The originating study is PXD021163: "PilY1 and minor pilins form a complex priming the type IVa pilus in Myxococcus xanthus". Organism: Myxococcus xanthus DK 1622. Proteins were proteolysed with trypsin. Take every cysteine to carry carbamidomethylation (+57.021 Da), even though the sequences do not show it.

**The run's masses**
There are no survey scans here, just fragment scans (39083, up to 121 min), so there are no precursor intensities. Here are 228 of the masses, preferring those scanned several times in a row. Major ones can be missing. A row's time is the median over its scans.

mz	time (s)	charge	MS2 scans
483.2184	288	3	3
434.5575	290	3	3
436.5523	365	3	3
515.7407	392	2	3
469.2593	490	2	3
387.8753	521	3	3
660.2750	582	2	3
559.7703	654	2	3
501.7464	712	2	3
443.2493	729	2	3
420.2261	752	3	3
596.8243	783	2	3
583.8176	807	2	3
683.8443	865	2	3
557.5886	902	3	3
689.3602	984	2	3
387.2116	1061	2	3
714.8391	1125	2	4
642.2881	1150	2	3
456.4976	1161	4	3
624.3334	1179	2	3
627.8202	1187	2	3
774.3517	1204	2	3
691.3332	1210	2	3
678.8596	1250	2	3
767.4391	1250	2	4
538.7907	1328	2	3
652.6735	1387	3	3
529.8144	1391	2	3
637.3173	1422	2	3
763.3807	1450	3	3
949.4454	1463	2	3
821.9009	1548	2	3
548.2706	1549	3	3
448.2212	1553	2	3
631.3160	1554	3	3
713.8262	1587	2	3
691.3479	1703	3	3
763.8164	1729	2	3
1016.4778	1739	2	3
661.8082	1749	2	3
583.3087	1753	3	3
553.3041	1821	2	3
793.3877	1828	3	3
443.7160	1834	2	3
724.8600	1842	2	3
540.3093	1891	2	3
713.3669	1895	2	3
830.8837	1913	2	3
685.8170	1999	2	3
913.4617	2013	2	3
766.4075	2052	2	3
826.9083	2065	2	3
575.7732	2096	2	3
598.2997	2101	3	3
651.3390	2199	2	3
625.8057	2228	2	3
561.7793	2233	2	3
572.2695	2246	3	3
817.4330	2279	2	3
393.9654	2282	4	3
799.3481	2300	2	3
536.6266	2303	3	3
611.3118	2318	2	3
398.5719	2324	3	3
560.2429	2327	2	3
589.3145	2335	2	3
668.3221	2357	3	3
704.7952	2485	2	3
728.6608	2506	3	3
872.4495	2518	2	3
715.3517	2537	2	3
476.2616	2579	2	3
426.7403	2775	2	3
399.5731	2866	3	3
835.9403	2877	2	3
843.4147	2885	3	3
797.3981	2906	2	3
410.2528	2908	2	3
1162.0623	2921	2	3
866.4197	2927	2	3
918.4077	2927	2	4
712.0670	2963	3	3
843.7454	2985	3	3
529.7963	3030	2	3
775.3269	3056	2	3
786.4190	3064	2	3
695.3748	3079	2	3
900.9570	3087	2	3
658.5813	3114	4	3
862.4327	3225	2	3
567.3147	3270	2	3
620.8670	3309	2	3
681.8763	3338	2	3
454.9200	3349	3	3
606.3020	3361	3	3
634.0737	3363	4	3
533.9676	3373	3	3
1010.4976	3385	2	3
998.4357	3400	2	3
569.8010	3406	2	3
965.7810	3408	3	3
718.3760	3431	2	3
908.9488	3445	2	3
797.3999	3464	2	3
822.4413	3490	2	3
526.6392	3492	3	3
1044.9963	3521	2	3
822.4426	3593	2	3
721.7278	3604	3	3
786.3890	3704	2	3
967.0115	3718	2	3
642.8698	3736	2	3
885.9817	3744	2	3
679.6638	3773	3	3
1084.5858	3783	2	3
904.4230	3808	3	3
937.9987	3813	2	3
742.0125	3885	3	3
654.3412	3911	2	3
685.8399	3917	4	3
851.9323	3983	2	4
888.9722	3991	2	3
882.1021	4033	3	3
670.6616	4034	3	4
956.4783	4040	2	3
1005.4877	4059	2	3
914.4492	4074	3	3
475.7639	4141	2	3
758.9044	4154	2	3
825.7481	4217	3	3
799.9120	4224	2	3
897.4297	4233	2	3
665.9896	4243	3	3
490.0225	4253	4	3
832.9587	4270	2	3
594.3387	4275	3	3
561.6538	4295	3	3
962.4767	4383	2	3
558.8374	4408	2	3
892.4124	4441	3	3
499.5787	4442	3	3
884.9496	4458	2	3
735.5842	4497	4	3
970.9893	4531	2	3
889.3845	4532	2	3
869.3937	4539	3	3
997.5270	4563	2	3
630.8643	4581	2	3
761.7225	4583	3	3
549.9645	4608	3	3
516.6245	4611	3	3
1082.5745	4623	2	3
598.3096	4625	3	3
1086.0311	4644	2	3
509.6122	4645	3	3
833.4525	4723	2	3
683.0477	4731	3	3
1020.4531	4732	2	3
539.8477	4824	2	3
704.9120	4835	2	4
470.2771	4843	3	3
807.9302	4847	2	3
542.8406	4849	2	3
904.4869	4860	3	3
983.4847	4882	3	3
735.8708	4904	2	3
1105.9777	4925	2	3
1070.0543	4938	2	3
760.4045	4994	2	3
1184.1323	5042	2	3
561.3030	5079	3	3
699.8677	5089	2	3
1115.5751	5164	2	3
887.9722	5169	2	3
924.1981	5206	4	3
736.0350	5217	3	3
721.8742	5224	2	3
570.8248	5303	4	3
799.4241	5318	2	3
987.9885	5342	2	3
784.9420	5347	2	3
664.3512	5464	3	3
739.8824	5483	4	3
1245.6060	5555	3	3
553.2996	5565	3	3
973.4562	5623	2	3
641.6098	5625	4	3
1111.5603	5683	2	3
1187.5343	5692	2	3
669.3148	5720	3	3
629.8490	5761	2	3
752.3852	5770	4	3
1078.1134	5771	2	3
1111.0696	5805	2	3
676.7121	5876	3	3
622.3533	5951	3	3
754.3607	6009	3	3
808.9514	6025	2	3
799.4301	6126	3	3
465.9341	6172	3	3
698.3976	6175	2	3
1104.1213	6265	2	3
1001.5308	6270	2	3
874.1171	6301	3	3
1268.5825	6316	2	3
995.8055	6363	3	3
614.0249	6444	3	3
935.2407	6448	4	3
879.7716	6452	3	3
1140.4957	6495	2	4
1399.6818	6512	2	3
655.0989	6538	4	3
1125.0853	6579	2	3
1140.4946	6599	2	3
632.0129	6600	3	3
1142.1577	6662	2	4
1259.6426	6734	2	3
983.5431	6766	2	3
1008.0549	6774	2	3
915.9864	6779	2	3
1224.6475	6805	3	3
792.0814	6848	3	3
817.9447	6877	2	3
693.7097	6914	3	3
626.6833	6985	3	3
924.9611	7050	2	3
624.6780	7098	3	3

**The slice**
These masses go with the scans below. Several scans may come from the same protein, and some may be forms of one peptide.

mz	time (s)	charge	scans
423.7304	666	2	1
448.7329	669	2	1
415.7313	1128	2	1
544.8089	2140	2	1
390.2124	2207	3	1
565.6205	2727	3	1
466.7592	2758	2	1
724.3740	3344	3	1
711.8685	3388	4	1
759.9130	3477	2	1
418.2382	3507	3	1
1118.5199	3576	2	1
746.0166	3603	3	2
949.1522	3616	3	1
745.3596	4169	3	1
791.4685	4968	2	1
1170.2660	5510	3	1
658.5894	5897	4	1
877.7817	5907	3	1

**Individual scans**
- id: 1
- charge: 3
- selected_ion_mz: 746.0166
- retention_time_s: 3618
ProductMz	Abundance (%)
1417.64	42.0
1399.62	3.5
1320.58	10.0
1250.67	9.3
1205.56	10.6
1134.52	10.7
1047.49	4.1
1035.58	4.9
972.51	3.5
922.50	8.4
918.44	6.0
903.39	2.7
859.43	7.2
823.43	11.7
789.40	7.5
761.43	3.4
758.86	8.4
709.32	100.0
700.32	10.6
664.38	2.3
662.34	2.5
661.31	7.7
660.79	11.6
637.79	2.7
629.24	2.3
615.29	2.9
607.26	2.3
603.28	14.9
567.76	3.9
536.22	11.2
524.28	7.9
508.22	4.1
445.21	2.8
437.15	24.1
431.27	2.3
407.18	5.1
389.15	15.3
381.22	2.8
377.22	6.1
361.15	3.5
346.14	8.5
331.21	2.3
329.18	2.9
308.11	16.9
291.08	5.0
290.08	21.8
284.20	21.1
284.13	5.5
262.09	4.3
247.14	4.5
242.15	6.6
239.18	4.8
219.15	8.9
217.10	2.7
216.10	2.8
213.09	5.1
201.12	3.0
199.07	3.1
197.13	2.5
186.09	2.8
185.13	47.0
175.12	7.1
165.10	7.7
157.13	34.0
Peak identities: {"y1 +R": 175.12, "y3 +TT": 377.22, "y4 +F": 524.28, "y6 +QH": 789.40, "y7 +E": 918.44, "y8 +E": 1047.49, "y9 +S": 1134.52, "y9^2+": 567.76, "y10 +A": 1205.56, "y10^2+": 603.28, "y11 +D": 1320.58, "y11^2+": 660.79, "y12 +P": 1417.64, "y12^2+": 709.32, "y13^2+ +V": 758.86, "y15^2+ +CE": 903.39, "b2 +AI": 185.13, "b3 +V": 284.20, "b4 +F": 431.27, "y12-H2O": 1399.62, "y12-H2O^2+": 700.32, "a2": 157.13, "int(VP)": 197.13, "int(PD)": 213.09, "int(VF-CO)": 219.15, "int(VF)": 247.14, "int(CE-CO)": 262.09, "int(PDA)": 284.13, "int(CE)": 290.08, "int(FC)": 308.11, "int(CEV)": 389.15, "int(VFC)": 407.18, "int(FCE)": 437.15, "int(VFCE)": 536.22, "int(PDASEE)": 629.24}
Likeliest peptide: AIVFCEVPDASEEQHFTTR [near certain]

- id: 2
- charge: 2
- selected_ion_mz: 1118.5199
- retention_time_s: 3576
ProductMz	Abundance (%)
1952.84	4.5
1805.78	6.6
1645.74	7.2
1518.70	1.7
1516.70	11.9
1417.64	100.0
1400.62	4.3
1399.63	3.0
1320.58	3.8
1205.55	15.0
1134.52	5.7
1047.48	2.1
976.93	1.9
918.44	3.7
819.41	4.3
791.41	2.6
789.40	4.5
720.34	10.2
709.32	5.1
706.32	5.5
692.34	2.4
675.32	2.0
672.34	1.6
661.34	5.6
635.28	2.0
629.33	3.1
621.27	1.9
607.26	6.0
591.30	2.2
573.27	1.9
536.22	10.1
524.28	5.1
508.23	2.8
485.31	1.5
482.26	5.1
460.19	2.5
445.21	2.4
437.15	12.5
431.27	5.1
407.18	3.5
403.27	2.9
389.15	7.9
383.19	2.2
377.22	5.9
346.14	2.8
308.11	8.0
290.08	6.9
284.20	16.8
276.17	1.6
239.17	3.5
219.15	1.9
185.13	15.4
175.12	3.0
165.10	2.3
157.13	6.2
The same neutral mass as scan 1, at another charge. The peaks in common include scan 1's y6, y7, y8, y9, y10, y11, y12 and y12^2+.
Peak identities: {"y1 +R": 175.12, "y2 +T": 276.17, "y3 +T": 377.22, "y4 +F": 524.28, "y5 +H": 661.34, "y6 +Q": 789.40, "y7 +E": 918.44, "y8 +E": 1047.48, "y9 +S": 1134.52, "y10 +A": 1205.55, "y11 +D": 1320.58, "y12 +P": 1417.64, "y12^2+": 709.32, "y13 +V": 1516.70, "y14 +E": 1645.74, "y15 +C": 1805.78, "y16 +F": 1952.84, "y16^2+": 976.93, "b2 +AI": 185.13, "b3 +V": 284.20, "b4 +F": 431.27, "b5 +C": 591.30, "b6 +E": 720.34, "b7 +V": 819.41, "y12-H2O": 1399.63, "y12-NH3": 1400.62, "a2": 157.13, "a4": 403.27, "a6": 692.34, "a7": 791.41, "int(CE)": 290.08, "int(FC)": 308.11, "int(VPDA)": 383.19, "int(CEV)": 389.15, "int(VFC)": 407.18, "int(FCE)": 437.15, "int(VFCE)": 536.22}
Likeliest peptide: AIVFCEVPDASEEQHFTTR [near certain]

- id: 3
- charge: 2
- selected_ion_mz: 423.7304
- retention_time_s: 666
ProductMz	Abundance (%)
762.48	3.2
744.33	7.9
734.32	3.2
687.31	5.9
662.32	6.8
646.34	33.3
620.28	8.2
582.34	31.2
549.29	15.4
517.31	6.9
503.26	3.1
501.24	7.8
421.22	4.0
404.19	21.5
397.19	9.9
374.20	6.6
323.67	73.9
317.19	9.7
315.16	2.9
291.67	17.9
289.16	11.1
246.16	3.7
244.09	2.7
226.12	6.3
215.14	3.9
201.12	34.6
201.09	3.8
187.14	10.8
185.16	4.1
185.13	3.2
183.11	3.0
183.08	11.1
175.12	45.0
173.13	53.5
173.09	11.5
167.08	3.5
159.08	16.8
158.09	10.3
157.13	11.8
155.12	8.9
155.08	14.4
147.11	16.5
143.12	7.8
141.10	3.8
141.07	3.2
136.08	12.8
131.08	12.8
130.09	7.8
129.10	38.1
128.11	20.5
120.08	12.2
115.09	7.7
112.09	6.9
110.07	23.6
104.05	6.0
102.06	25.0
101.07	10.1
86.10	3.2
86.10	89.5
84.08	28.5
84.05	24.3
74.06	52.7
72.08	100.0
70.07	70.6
Peak identities: {"y1 +R": 175.12, "y3 +M(+15.99)V": 421.22, "y4 +Q": 549.29, "y5 +P": 646.34, "y5^2+": 323.67, "y6^2+ +T": 374.20, "b2 +VT": 201.12, "y1-NH3": 158.09, "y5-CH4SO": 582.34, "y5-CH4SO^2+": 291.67, "y5-NH3^2+": 315.16, "b2-H2O": 183.11, "a2": 173.13, "int(PQ)": 226.12, "immonium P": 70.07, "immonium V": 72.08, "immonium T": 74.06, "immonium Q-NH3": 84.05, "immonium Q": 101.07, "immonium M": 104.05, "immonium R-NH3": 112.09}
Likeliest peptide: VTPQM(+15.99)VR [very likely]

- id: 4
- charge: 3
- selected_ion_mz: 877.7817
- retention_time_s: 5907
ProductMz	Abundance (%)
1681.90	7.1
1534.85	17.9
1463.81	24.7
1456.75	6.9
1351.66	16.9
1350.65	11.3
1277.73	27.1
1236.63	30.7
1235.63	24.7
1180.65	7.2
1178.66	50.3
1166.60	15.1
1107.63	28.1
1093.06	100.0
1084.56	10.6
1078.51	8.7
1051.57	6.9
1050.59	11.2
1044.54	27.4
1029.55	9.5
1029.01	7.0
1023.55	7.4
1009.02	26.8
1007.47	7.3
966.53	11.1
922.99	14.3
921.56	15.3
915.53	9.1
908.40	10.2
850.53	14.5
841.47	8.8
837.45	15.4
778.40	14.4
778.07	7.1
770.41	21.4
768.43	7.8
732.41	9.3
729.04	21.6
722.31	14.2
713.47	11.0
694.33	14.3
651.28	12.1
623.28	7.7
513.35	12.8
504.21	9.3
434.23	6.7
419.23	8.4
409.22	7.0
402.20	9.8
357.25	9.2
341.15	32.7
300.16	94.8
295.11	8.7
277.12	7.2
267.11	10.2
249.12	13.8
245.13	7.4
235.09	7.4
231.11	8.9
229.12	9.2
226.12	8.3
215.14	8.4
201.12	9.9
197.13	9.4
Peak identities: {"y3 +PIK": 357.25, "y4 +R": 513.35, "y6 +TV": 713.47, "y7 +H": 850.53, "y8 +A": 921.56, "y9 +E": 1050.59, "y10 +G": 1107.63, "y11 +A": 1178.66, "y12 +V": 1277.73, "y13 +W": 1463.81, "y13^2+": 732.41, "y14 +A": 1534.85, "y15 +F": 1681.90, "y15^2+": 841.47, "y16^2+ +Y": 922.99, "y18^2+ +GD": 1009.02, "y19^2+ +A": 1044.54, "y20^2+ +P": 1093.06, "y21^2+ +F": 1166.60, "y21^3+": 778.07, "b3 +GLE": 300.16, "y20-NH3^2+": 1084.56, "int(TV)": 201.12, "int(PAG)": 226.12, "int(FP)": 245.13, "int(EF-CO)": 249.12, "int(EF)": 277.12, "int(PAGD)": 341.15, "int(PAGDY)": 504.21, "int(PAGDYF)": 651.28, "y21^3+ 13C": 778.40}
Likeliest peptide: GLEFPAGDYFAWVAGEAHTVRPIK [near certain]
Probably mixed in: KQDAVLDPVLTVDPDSVSLEVFSR (3+, m/z 877.13): y3 409.22, b7 770.41, y7 837.45, b9 966.53, y9 1023.55, y11 1235.63, y12 1350.65

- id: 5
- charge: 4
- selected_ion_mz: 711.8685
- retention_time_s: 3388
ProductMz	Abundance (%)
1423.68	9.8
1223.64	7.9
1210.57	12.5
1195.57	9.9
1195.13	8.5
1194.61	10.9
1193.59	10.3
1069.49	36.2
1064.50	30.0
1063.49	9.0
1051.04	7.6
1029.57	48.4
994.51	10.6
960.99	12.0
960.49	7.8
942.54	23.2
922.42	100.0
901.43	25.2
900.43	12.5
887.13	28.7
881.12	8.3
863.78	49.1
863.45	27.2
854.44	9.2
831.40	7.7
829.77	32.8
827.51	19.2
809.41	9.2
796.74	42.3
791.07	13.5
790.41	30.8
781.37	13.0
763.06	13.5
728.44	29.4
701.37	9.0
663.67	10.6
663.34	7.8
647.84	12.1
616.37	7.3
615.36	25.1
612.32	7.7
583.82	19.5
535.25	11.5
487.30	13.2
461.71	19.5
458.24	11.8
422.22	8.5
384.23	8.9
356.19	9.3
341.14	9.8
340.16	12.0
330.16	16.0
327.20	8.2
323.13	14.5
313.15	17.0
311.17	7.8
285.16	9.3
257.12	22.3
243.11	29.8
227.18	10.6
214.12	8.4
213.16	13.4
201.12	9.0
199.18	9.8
Peak identities: {"y4": 487.30, "y5 +Q": 615.36, "y6 +L": 728.44, "y7 +V": 827.51, "y8 +D": 942.54, "y9 +S": 1029.57, "y10^2+ +H": 583.82, "y11^2+ +G": 612.32, "y12^2+ +A": 647.84, "y15^2+ +GVE": 790.41, "y18^3+ +HRN(+0.98)": 663.34, "y19^2+ +L": 1051.04, "y20^3+ +W": 763.06, "y21^2+ +T": 1194.61, "y21^3+": 796.74, "y22^3+ +V": 829.77, "y23^3+ +T": 863.45, "y24^3+ +A": 887.13, "b3 +ANA": 257.12, "b9": 994.51, "b4-H2O": 340.16, "b4-NH3": 341.14, "int(TV)": 201.12, "int(VL)": 213.16, "y18^3+ 13C": 663.67, "y23^3+ 13C": 863.78}
Likeliest peptide: ANATVTWLHRN(+0.98)GVEAGHSDVLQQAIR [very likely]

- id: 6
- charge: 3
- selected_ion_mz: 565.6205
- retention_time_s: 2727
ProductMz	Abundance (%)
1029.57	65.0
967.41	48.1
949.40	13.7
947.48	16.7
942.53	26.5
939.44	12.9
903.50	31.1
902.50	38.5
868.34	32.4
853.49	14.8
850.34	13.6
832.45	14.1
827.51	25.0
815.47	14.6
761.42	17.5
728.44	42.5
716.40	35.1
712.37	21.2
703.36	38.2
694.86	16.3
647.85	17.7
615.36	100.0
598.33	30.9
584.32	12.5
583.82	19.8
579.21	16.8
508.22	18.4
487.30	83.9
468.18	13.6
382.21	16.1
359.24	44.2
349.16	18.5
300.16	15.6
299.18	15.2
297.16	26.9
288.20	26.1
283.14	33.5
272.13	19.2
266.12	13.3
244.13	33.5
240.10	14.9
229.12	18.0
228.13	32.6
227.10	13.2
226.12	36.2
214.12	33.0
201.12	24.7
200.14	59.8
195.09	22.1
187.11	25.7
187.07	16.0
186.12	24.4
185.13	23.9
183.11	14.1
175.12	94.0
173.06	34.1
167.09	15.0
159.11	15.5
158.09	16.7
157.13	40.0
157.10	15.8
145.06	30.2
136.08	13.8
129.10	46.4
Compared with scan 5, this peptide measures about 1149.61 Da lighter. The peaks in common include that scan's y4, y5, y6, y7, y8, y9, y10^2+ and y12^2+.
Peak identities: {"y1 +R": 175.12, "y2 +I": 288.20, "y3 +A": 359.24, "y4 +Q": 487.30, "y5 +Q": 615.36, "y6 +L": 728.44, "y7 +V": 827.51, "y8 +D": 942.53, "y9 +S": 1029.57, "y10^2+ +H": 583.82, "y12^2+ +AG": 647.85, "y13^2+ +E": 712.37, "b2 +N(+0.98)G": 173.06, "b3 +V": 272.13, "b9": 868.34, "b10 +V": 967.41, "y1-NH3": 158.09, "y5-NH3": 598.33, "y13-H2O^2+": 703.36, "b9-H2O": 850.34, "b10-H2O": 949.40, "a2": 145.06, "a3": 244.13, "int(GV-CO)": 129.10, "int(GV)": 157.10, "int(AI-CO)": 157.13, "int(GH-CO)": 167.09, "int(AI)": 185.13, "int(GH)": 195.09, "int(VE-CO)": 201.12, "int(VE)": 229.12, "int(AGH)": 266.12, "int(VEA)": 300.16}
Likeliest peptide: N(+0.98)GVEAGHSDVLQQAIR [near certain]

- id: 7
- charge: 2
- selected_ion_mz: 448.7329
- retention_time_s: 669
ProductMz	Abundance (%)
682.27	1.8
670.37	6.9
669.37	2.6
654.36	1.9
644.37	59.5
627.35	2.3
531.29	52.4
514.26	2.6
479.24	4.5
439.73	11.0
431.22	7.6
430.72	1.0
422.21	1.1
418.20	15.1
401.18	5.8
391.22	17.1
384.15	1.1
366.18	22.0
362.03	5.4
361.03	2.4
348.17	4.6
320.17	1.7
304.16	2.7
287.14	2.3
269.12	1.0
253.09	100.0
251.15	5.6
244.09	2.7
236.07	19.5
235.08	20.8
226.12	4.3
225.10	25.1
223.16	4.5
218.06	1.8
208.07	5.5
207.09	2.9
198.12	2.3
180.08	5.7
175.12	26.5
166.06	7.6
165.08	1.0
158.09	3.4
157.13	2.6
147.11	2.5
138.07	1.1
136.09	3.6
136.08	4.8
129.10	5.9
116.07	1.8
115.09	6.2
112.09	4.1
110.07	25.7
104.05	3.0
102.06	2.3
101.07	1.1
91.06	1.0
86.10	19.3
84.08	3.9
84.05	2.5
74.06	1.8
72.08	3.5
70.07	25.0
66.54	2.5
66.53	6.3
Peak identities: {"y1 +R": 175.12, "y2 +E": 304.16, "y3 +N": 418.20, "y4 +I": 531.29, "y5 +L": 644.37, "y6^2+ +H": 391.22, "b2 +DH": 253.09, "b3 +L": 366.18, "y1-NH3": 158.09, "y2-NH3": 287.14, "y3-NH3": 401.18, "y4-NH3": 514.26, "y5-NH3": 627.35, "b2-H2O": 235.08, "b3-H2O": 348.17, "a2": 225.10, "parent-H2O^2+": 439.73, "int(HL-CO)": 223.16, "int(NE)": 244.09, "int(HL)": 251.15, "immonium E-H2O": 84.05, "immonium L/I": 86.10, "immonium E": 102.06, "immonium H": 110.07, "immonium R-NH3": 112.09}
Likeliest peptide: DHLINER [near certain]

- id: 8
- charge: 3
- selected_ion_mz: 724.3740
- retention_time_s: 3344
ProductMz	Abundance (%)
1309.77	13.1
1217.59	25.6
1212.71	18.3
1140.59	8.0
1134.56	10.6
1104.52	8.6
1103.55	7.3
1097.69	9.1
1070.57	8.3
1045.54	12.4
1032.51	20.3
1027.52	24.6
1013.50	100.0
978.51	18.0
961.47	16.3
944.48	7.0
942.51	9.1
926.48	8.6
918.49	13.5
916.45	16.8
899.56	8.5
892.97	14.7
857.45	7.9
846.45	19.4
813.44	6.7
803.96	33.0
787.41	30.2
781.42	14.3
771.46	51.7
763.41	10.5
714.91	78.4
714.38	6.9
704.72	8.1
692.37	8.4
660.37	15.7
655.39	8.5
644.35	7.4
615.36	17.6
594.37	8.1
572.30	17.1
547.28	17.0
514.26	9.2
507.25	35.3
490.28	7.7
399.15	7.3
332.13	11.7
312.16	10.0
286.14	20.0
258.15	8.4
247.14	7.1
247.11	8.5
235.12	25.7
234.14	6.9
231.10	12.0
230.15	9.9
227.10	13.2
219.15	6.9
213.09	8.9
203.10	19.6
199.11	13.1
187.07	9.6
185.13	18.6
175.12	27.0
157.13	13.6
Peak identities: {"y1 +R": 175.12, "y6": 615.36, "y8 +GD": 787.41, "y9 +E": 916.45, "y10 +P": 1013.50, "y10^2+": 507.25, "b8": 781.42, "b9 +Y": 944.48, "b10 +T": 1045.54, "b8-H2O": 763.41, "b9-H2O": 926.48, "b10-H2O": 1027.52, "int(PEGD)": 399.15}
Likeliest peptide: GLHTLSATYTLPEGDAAQAVR [very likely]
Probably mixed in: TEGGAADWLTAEAR (2+, m/z 724.34): b2 231.10, y5 547.28, y6 660.37, y7 846.45, y8 961.47, y9 1032.51, y10 1103.55, y12 1217.59

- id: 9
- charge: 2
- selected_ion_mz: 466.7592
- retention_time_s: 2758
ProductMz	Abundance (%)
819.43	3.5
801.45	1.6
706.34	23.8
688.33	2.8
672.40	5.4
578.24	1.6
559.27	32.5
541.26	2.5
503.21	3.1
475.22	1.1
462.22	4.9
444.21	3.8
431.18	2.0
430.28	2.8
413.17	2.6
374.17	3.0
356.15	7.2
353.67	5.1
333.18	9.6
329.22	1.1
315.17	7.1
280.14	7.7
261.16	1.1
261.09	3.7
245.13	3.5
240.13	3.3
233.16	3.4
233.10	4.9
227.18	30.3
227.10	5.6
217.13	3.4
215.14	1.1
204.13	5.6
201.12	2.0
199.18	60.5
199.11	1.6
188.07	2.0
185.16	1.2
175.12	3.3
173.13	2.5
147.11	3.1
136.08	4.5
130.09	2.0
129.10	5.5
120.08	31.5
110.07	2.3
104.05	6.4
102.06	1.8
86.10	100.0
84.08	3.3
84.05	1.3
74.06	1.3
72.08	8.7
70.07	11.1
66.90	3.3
Peak identities: {"y1 +K": 147.11, "y2 +G": 204.13, "y3 +E": 333.18, "y4 +E": 462.22, "y5 +P": 559.27, "y5^2+": 280.14, "y6 +F": 706.34, "y6^2+": 353.67, "y7 +L": 819.43, "b2 +LL": 227.18, "y1-H2O": 129.10, "y1-NH3": 130.09, "y3-H2O": 315.17, "y4-H2O": 444.21, "y5-H2O": 541.26, "y6-H2O": 688.33, "a2": 199.18, "int(PE-CO)": 199.11, "int(FP-CO)": 217.13, "int(PE)": 227.10, "int(LF-CO)": 233.16, "int(FP)": 245.13, "int(LF)": 261.16, "int(PEE)": 356.15, "int(FPE)": 374.17, "int(PEEG)": 413.17, "int(FPEE)": 503.21, "immonium P": 70.07, "immonium E-H2O": 84.05, "immonium K-NH3": 84.08, "immonium L/I": 86.10, "immonium E": 102.06, "immonium F": 120.08}
Likeliest peptide: LLFPEEGK [near certain]

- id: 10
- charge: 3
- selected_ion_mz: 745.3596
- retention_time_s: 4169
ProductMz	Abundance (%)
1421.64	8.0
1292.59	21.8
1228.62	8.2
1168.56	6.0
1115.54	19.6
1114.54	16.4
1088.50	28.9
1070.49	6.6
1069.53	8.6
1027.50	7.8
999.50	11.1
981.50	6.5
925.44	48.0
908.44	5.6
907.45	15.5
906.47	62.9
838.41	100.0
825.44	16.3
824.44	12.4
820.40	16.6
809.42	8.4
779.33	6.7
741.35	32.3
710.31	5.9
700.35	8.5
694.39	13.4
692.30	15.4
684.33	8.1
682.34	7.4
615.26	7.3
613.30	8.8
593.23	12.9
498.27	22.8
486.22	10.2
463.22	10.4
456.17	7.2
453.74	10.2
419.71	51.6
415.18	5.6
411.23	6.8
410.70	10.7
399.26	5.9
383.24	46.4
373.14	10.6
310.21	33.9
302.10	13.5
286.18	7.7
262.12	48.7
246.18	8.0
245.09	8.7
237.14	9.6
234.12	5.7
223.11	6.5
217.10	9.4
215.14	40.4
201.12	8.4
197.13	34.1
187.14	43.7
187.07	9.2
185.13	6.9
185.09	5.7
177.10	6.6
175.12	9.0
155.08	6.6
Peak identities: {"y2 +VK": 246.18, "y3 +H": 383.24, "y4 +D": 498.27, "y5 +D": 613.30, "y6 +A": 684.33, "y7 +G": 741.35, "y8 +P": 838.41, "y8^2+": 419.71, "y9 +S": 925.44, "y9^2+": 463.22, "y10 +Y": 1088.50, "y12 +GF": 1292.59, "y13 +E": 1421.64, "b2 +IT": 215.14, "b4 +LA": 399.26, "b7 +GED": 700.35, "b10 +LEG": 999.50, "y8-H2O": 820.40, "y8-H2O^2+": 410.70, "y10-H2O": 1070.49, "b2-H2O": 197.13, "b3-H2O": 310.21, "b7-H2O": 682.34, "b10-H2O": 981.50, "a2": 187.14, "int(PG)": 155.08, "int(SP)": 185.09, "int(LA)": 185.13, "int(GE)": 187.07, "int(HV)": 237.14, "int(TLA)": 286.18, "int(GED)": 302.10, "int(AGED)": 373.14, "int(GEDL)": 415.18, "int(PGADD)": 456.17, "int(PGADDH)": 593.23}
Likeliest peptide: ITLAGEDLEGFYSPGADDHVK [near certain]

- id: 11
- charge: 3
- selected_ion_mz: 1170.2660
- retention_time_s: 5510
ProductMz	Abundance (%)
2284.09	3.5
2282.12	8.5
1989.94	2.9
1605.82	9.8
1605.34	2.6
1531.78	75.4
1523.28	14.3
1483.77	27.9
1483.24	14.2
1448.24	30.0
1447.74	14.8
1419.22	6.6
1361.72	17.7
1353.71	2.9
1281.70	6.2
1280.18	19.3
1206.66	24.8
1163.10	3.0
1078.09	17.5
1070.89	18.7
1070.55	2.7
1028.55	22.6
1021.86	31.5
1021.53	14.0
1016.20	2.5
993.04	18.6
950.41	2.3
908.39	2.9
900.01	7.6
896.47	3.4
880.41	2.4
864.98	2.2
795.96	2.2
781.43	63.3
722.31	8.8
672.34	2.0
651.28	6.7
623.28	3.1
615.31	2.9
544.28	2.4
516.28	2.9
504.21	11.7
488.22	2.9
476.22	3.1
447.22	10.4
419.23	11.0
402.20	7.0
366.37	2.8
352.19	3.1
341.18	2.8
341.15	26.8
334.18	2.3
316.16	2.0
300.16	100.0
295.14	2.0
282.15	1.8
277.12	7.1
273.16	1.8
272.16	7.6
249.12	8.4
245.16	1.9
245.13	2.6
Compared with scan 4, this peptide measures about 877.45 Da heavier. Shared peaks include that scan's b3. Moved by the same mass, divided by the ion's charge: that scan's y15^2+ to 1280.18 (y22^2+ here), y16^2+ to 1361.72 (y23^2+ here), y18^2+ to 1447.74 (y25^2+ here), y19^2+ to 1483.24 (y26^2+ here), y20^2+ to 1531.78 (y27^2+ here).
Peak identities: {"y6": 781.43, "y7 +D": 896.47, "y13^2+": 795.96, "y15^2+ +AH": 900.01, "y17^2+ +GE": 993.04, "y18^2+ +A": 1028.55, "y19^2+ +V": 1078.09, "y21^2+ +AW": 1206.66, "y22^2+ +F": 1280.18, "y23^2+ +Y": 1361.72, "y24^2+ +D": 1419.22, "y25^2+ +G": 1447.74, "y26^2+ +A": 1483.24, "y27^2+ +P": 1531.78, "y28^2+ +F": 1605.34, "y28^3+": 1070.55, "b3 +GLE": 300.16, "b4 +F": 447.22, "b5 +P": 544.28, "b6 +A": 615.31, "b7 +G": 672.34, "b9 +DY": 950.41, "y27-NH3^2+": 1523.28, "b3-H2O": 282.15, "a3": 272.16, "a4": 419.23, "a5": 516.28, "int(FP)": 245.13, "int(EF-CO)": 249.12, "int(EF)": 277.12, "int(FPA)": 316.16, "int(PAGD)": 341.15, "int(PAGDY)": 504.21, "int(PAGDYF)": 651.28, "y25^2+ 13C": 1448.24}
Likeliest peptide: GLEFPAGDYFAWVAGEAHTVRPIKDHLINER [near certain]

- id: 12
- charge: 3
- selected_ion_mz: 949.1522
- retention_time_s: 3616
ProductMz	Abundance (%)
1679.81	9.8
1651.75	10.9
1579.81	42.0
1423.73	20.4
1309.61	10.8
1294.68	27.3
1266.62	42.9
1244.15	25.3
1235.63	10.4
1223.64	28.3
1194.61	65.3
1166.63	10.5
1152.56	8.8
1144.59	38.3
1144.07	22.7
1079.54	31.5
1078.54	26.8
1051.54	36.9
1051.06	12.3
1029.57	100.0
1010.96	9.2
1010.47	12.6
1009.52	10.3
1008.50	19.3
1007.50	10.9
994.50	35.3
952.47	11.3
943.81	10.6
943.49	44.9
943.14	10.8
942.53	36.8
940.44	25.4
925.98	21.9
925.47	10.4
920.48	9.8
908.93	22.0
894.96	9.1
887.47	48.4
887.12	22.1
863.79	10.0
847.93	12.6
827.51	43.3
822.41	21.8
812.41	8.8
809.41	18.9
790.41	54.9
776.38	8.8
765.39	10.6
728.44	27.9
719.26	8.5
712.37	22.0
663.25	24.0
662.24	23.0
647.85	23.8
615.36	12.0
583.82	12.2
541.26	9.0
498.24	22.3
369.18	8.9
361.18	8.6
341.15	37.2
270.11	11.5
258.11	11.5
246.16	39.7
Peak identities: {"y5": 615.36, "y6 +L": 728.44, "y7 +V": 827.51, "y8 +D": 942.53, "y9 +S": 1029.57, "y10 +H": 1166.63, "y10^2+": 583.82, "y11 +G": 1223.64, "y12 +A": 1294.68, "y12^2+": 647.85, "y13 +E": 1423.73, "y13^2+": 712.37, "y15 +GV": 1579.81, "y15^2+": 790.41, "y16^2+ +N(+0.98)": 847.93, "y17^2+ +R": 925.98, "y19^2+ +LH": 1051.06, "y21^2+ +TW": 1194.61, "y22^2+ +V": 1244.15, "b9": 994.50, "y22-NH3^2+": 1235.63, "b4-NH3": 341.15, "b6-NH3": 541.26, "parent-NH3^3+": 943.14, "int(EAG)": 258.11}
Likeliest peptide: ANATVTWLHRN(+0.98)GVEAGHSDVLQQAIR picked at isotope +1 [very likely]

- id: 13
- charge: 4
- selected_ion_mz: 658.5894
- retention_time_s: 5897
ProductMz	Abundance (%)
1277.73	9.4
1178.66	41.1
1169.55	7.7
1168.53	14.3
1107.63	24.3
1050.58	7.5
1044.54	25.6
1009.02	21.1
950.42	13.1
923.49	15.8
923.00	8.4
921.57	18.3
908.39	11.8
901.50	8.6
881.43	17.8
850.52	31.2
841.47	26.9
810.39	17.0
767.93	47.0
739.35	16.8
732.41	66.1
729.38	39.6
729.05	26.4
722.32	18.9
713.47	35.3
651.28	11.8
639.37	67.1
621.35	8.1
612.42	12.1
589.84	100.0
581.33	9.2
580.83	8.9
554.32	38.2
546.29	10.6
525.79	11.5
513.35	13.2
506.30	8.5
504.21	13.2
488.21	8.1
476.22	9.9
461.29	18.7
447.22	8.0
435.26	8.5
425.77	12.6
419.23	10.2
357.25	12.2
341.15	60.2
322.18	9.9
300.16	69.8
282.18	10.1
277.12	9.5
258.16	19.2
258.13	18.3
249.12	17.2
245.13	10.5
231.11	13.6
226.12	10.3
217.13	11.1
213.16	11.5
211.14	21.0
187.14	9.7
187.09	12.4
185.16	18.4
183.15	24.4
Same neutral mass as scan 4, in a different charge state and at about the same time. The peaks in common include scan 4's y10, y11, y12, y13^2+, y15^2+, y16^2+, y18^2+ and y19^2+.
Peak identities: {"y3 +PIK": 357.25, "y4 +R": 513.35, "y5 +V": 612.42, "y6 +T": 713.47, "y7 +H": 850.52, "y7^2+": 425.77, "y8 +A": 921.57, "y8^2+": 461.29, "y10 +GE": 1107.63, "y10^2+": 554.32, "y11 +A": 1178.66, "y11^2+": 589.84, "y12 +V": 1277.73, "y12^2+": 639.37, "y13^2+ +W": 732.41, "y14^2+ +A": 767.93, "y15^2+ +F": 841.47, "y16^2+ +Y": 923.00, "y18^2+ +GD": 1009.02, "y19^2+ +A": 1044.54, "y20^3+ +P": 729.05, "b3 +GLE": 300.16, "b4 +F": 447.22, "b9": 950.42, "b11 +FA": 1168.53, "y11-H2O^2+": 580.83, "y11-NH3^2+": 581.33, "a4": 419.23, "int(PI-CO)": 183.15, "int(PI)": 211.14, "int(FP-CO)": 217.13, "int(PAG)": 226.12, "int(FP)": 245.13, "int(EF-CO)": 249.12, "int(EF)": 277.12, "int(PAGD)": 341.15, "int(PAGDY)": 504.21, "int(PAGDYF)": 651.28, "y20^3+ 13C": 729.38, "y16^2+ 13C": 923.49}
Likeliest peptide: GLEFPAGDYFAWVAGEAHTVRPIK [near certain]

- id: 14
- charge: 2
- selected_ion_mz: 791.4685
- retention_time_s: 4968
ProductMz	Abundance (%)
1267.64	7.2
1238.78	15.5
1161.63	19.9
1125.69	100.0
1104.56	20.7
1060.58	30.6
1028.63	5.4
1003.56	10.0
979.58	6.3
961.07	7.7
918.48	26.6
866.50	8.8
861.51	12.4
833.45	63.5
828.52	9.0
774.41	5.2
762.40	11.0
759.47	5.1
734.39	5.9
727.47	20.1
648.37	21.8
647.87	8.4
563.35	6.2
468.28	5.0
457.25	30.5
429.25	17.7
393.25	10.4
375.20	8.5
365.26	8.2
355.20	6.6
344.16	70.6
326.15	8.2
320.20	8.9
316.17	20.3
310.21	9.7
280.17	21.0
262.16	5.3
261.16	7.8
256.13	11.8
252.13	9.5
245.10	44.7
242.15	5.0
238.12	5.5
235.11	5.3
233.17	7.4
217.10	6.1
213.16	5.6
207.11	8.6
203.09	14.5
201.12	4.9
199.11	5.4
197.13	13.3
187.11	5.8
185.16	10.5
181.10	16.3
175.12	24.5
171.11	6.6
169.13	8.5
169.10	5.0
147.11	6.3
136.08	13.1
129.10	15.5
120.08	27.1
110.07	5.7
Peak identities: {"y1 +K": 147.11, "y7": 727.47, "y8 +T": 828.52, "y10 +TV": 1028.63, "y11 +P": 1125.69, "y11^2+": 563.35, "y12 +I": 1238.78, "b2 +M(+15.99)P": 245.10, "b3 +V": 344.16, "b4 +I": 457.25, "y1-H2O": 129.10, "b2-CH4SO": 181.10, "b3-CH4SO": 280.17, "b3-H2O": 326.15, "b4-CH4SO": 393.25, "a2": 217.10, "a3": 316.17, "a4": 429.25, "parent-CH4SO^2+": 759.47, "int(PTG-H2O)": 238.12, "int(PTG)": 256.13, "int(PVI)": 310.21, "int(PTGLV)": 468.28}
Likeliest peptide: M(+15.99)PVIPTVTPTGLVLK [near certain]

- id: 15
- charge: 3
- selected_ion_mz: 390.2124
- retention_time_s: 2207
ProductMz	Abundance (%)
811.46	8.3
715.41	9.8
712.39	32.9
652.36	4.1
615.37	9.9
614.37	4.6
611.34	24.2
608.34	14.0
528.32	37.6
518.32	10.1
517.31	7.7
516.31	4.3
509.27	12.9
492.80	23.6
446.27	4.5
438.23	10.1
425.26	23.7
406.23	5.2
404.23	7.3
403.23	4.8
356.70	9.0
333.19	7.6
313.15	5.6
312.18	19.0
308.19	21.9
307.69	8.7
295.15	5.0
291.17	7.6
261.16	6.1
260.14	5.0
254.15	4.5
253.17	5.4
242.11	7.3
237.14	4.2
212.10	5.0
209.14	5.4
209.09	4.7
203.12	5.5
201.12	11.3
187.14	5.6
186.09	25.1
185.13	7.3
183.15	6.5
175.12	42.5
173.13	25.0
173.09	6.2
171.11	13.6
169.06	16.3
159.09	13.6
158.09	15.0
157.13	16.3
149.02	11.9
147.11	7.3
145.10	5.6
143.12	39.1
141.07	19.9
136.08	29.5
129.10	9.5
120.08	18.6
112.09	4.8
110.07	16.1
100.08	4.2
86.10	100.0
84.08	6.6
Peak identities: {"y1 +R": 175.12, "y2 +H": 312.18, "y3 +L": 425.26, "y4 +W": 611.34, "y5 +T": 712.39, "y5^2+": 356.70, "y6 +V": 811.46, "y6^2+": 406.23, "b2 +AN": 186.09, "y2-NH3": 295.15, "b2-NH3": 169.06, "a2": 158.09, "int(AT-CO)": 145.10, "int(AT)": 173.09, "int(TV-CO)": 173.13, "int(TV)": 201.12, "immonium L/I": 86.10, "immonium H": 110.07, "immonium R-NH3": 112.09, "immonium W": 159.09}
Likeliest peptide: ANATVTWLHR [near certain]

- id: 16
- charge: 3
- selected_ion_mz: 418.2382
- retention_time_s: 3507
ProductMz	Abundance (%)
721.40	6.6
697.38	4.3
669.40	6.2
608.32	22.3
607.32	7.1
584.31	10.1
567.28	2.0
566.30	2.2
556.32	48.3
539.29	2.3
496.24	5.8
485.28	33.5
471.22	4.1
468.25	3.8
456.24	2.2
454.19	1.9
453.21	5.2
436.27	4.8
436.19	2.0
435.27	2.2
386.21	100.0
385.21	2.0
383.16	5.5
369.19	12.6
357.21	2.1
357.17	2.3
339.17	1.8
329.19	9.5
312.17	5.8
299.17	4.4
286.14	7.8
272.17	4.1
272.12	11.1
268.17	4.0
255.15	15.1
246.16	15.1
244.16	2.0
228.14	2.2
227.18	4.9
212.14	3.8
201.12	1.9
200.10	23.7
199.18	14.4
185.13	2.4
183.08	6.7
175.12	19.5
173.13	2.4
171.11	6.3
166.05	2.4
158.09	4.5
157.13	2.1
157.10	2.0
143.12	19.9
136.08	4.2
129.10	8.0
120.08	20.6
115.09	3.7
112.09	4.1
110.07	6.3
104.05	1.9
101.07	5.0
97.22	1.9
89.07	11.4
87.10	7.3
Peak identities: {"y1 +R": 175.12, "y2 +P": 272.17, "y3 +G": 329.19, "y4 +G": 386.21, "y5 +V": 485.28, "y6 +A": 556.32, "b2 +AQ": 200.10, "b3 +V": 299.17, "b5 +GD": 471.22, "b6 +L": 584.31, "b7 +L": 697.38, "y1-NH3": 158.09, "y2-NH3": 255.15, "y3-NH3": 312.17, "y4-NH3": 369.19, "y5-NH3": 468.25, "b2-NH3": 183.08, "b4-NH3": 339.17, "b5-H2O": 453.21, "b5-NH3": 454.19, "b6-H2O": 566.30, "b6-NH3": 567.28, "a7": 669.40, "int(VG-CO)": 129.10, "int(AV-CO)": 143.12, "int(VG)": 157.10, "int(LA-CO)": 157.13, "int(AV)": 171.11, "int(LA)": 185.13, "int(LL-CO)": 199.18, "int(LL)": 227.18, "int(QV)": 228.14, "int(VGD)": 272.12, "int(GDL)": 286.14, "int(VGDL)": 385.21, "immonium Q": 101.07, "immonium R-NH3": 112.09}
Likeliest peptide: AQVGDLLAVGGPR [near certain]

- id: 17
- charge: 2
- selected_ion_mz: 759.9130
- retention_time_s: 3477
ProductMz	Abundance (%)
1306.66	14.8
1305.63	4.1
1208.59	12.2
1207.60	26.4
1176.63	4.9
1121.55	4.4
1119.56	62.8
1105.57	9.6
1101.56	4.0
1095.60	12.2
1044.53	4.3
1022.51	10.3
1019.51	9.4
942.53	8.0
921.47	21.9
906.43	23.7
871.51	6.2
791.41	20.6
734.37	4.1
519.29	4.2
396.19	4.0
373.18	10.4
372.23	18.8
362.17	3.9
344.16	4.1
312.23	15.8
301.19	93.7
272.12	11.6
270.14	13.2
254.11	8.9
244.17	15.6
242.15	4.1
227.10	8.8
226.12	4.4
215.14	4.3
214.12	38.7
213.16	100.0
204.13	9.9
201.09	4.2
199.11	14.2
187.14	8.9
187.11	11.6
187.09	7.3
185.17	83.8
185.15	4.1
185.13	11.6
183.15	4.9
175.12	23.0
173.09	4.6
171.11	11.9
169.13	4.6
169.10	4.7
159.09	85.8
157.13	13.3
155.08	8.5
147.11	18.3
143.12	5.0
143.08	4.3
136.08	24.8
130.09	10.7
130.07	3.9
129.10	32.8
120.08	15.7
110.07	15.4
Peak identities: {"y1 +K": 147.11, "y2 +G": 204.13, "y3 +P": 301.19, "y4 +A": 372.23, "y5 +F": 519.29, "y7 +TN": 734.37, "y8 +G": 791.41, "y9 +D": 906.43, "y10 +L": 1019.51, "y12 +ST": 1207.60, "y13 +V": 1306.66, "b2 +IV": 213.16, "b3 +V": 312.23, "y1-H2O": 129.10, "y1-NH3": 130.09, "y2-NH3": 187.11, "a2": 185.17, "int(PG)": 155.08, "int(AP)": 169.10, "int(TL-CO)": 187.14, "int(TL)": 215.14, "int(APG)": 226.12, "int(FAPG)": 373.18, "immonium F": 120.08}
Likeliest peptide: IVVSTLDGTNFAPGK [near certain]

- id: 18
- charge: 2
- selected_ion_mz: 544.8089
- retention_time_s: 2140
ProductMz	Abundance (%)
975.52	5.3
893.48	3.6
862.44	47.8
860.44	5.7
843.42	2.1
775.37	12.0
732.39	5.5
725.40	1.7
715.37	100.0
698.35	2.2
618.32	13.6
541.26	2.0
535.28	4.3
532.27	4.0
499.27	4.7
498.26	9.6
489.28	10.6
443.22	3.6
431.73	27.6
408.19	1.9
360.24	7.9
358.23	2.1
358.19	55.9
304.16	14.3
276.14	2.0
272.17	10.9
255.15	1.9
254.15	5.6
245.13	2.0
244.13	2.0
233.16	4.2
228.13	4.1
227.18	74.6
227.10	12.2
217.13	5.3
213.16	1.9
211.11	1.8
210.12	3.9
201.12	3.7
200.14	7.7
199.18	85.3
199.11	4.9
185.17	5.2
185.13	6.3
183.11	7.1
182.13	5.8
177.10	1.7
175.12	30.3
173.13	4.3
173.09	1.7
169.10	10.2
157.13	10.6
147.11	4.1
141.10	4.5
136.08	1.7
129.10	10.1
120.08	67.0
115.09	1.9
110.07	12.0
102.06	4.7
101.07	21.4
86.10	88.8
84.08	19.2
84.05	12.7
Compared with scan 9, this peptide measures about 156.10 Da heavier. Recurring here: scan 9's b2. Moved by the same mass, divided by the ion's charge: that scan's y2 to 360.24 (y3 here), y3 to 489.28 (y4 here), y4 to 618.32 (y5 here), y5 to 715.37 (y6 here), y5^2+ to 358.19 (y6^2+ here).
Peak identities: {"y1 +R": 175.12, "y3 +GK": 360.24, "y4 +E": 489.28, "y5 +E": 618.32, "y6 +P": 715.37, "y6^2+": 358.19, "y7 +F": 862.44, "y7^2+": 431.73, "y8 +L": 975.52, "b2 +LL": 227.18, "y6-NH3": 698.35, "a2": 199.18, "int(PE-CO)": 199.11, "int(FP-CO)": 217.13, "int(PE)": 227.10, "int(FP)": 245.13, "int(PEEGK)": 541.26, "immonium E-H2O": 84.05, "immonium K-NH3": 84.08, "immonium L/I": 86.10, "immonium E": 102.06, "immonium F": 120.08}
Likeliest peptide: LLFPEEGKR [near certain]

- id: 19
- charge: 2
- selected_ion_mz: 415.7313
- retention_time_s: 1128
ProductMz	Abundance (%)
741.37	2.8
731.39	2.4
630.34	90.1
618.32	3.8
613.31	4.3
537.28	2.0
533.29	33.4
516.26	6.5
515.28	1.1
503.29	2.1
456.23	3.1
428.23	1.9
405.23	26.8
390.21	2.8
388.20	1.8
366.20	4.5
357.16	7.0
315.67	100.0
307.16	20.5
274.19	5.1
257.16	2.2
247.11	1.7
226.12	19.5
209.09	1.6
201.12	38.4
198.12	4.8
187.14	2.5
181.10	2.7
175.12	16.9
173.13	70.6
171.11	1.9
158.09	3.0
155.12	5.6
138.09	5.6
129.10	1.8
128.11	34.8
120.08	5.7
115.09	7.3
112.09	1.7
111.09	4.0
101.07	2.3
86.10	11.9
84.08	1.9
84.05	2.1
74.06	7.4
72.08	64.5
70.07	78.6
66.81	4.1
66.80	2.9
Compared with scan 3, the neutral mass is about 16.00 Da lighter. Recurring here: that scan's b2 and y1. Moved by the same mass, divided by the ion's charge: scan 3's y3 to 405.23, y4 to 533.29, y5 to 630.34, y5^2+ to 315.67, y6^2+ to 366.20.
Peak identities: {"y1 +R": 175.12, "y2 +V": 274.19, "y3 +M": 405.23, "y4 +Q": 533.29, "y5 +P": 630.34, "y5^2+": 315.67, "y6 +T": 731.39, "y6^2+": 366.20, "b2 +VT": 201.12, "y1-NH3": 158.09, "y2-NH3": 257.16, "y3-NH3": 388.20, "y4-H2O": 515.28, "y4-NH3": 516.26, "y5-NH3": 613.31, "y5-NH3^2+": 307.16, "a2": 173.13, "int(PQ-CO)": 198.12, "int(PQ)": 226.12, "int(PQM)": 357.16, "int(PQMV)": 456.23, "immonium P": 70.07, "immonium V": 72.08, "immonium T": 74.06, "immonium Q-NH3": 84.05, "immonium Q": 101.07, "immonium R-NH3": 112.09}
Likeliest peptide: VTPQMVR [near certain]

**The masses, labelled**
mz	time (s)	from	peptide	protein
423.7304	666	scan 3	VTPQM(+15.99)VR	Iron-chelator utilization protein (Q1D697)
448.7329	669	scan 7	DHLINER	Iron-chelator utilization protein (Q1D697)
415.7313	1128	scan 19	VTPQMVR	Iron-chelator utilization protein (Q1D697)
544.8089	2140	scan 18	LLFPEEGKR	Iron-chelator utilization protein (Q1D697)
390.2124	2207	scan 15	ANATVTWLHR	Iron-chelator utilization protein (Q1D697)
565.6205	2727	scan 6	N(+0.98)GVEAGHSDVLQQAIR	Iron-chelator utilization protein (Q1D697)
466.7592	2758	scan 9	LLFPEEGK	Iron-chelator utilization protein (Q1D697)
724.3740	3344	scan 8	GLHTLSATYTLPEGDAAQAVR	Peptidase, M28E family (Q1D8P6)
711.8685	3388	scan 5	ANATVTWLHRN(+0.98)GVEAGHSDVLQQAIR	Iron-chelator utilization protein (Q1D697)
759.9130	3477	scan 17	IVVSTLDGTNFAPGK	Peptidase, M28E family (Q1D8P6)
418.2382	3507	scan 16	AQVGDLLAVGGPR	Iron-chelator utilization protein (Q1D697)
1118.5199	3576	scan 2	AIVFCEVPDASEEQHFTTR	Iron-chelator utilization protein (Q1D697)
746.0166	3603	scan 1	AIVFCEVPDASEEQHFTTR	Iron-chelator utilization protein (Q1D697)
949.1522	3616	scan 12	ANATVTWLHRN(+0.98)GVEAGHSDVLQQAIR picked at isotope +1	Iron-chelator utilization protein (Q1D697)
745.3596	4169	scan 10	ITLAGEDLEGFYSPGADDHVK	Iron-chelator utilization protein (Q1D697)
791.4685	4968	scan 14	M(+15.99)PVIPTVTPTGLVLK	Iron-chelator utilization protein (Q1D697)
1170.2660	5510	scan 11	GLEFPAGDYFAWVAGEAHTVRPIKDHLINER	Iron-chelator utilization protein (Q1D697)
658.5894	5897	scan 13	GLEFPAGDYFAWVAGEAHTVRPIK	Iron-chelator utilization protein (Q1D697)
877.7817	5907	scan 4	GLEFPAGDYFAWVAGEAHTVRPIK	Iron-chelator utilization protein (Q1D697)

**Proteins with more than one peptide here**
- Scans 1, 2, 3, 4, 5, 6, 7, 9, 10, 11, 12, 13, 14, 15, 16, 18 and 19: 13 peptides of Iron-chelator utilization protein (MXAN_3639, Q1D697). These scans cover residues 29-80, 122-134 and 171-246 of its 271 residues.
- Scans 8 and 17: 2 peptides of Peptidase, M28E family (MXAN_2760, Q1D8P6). These scans cover residues 569-583 and 626-646 of its 680 residues.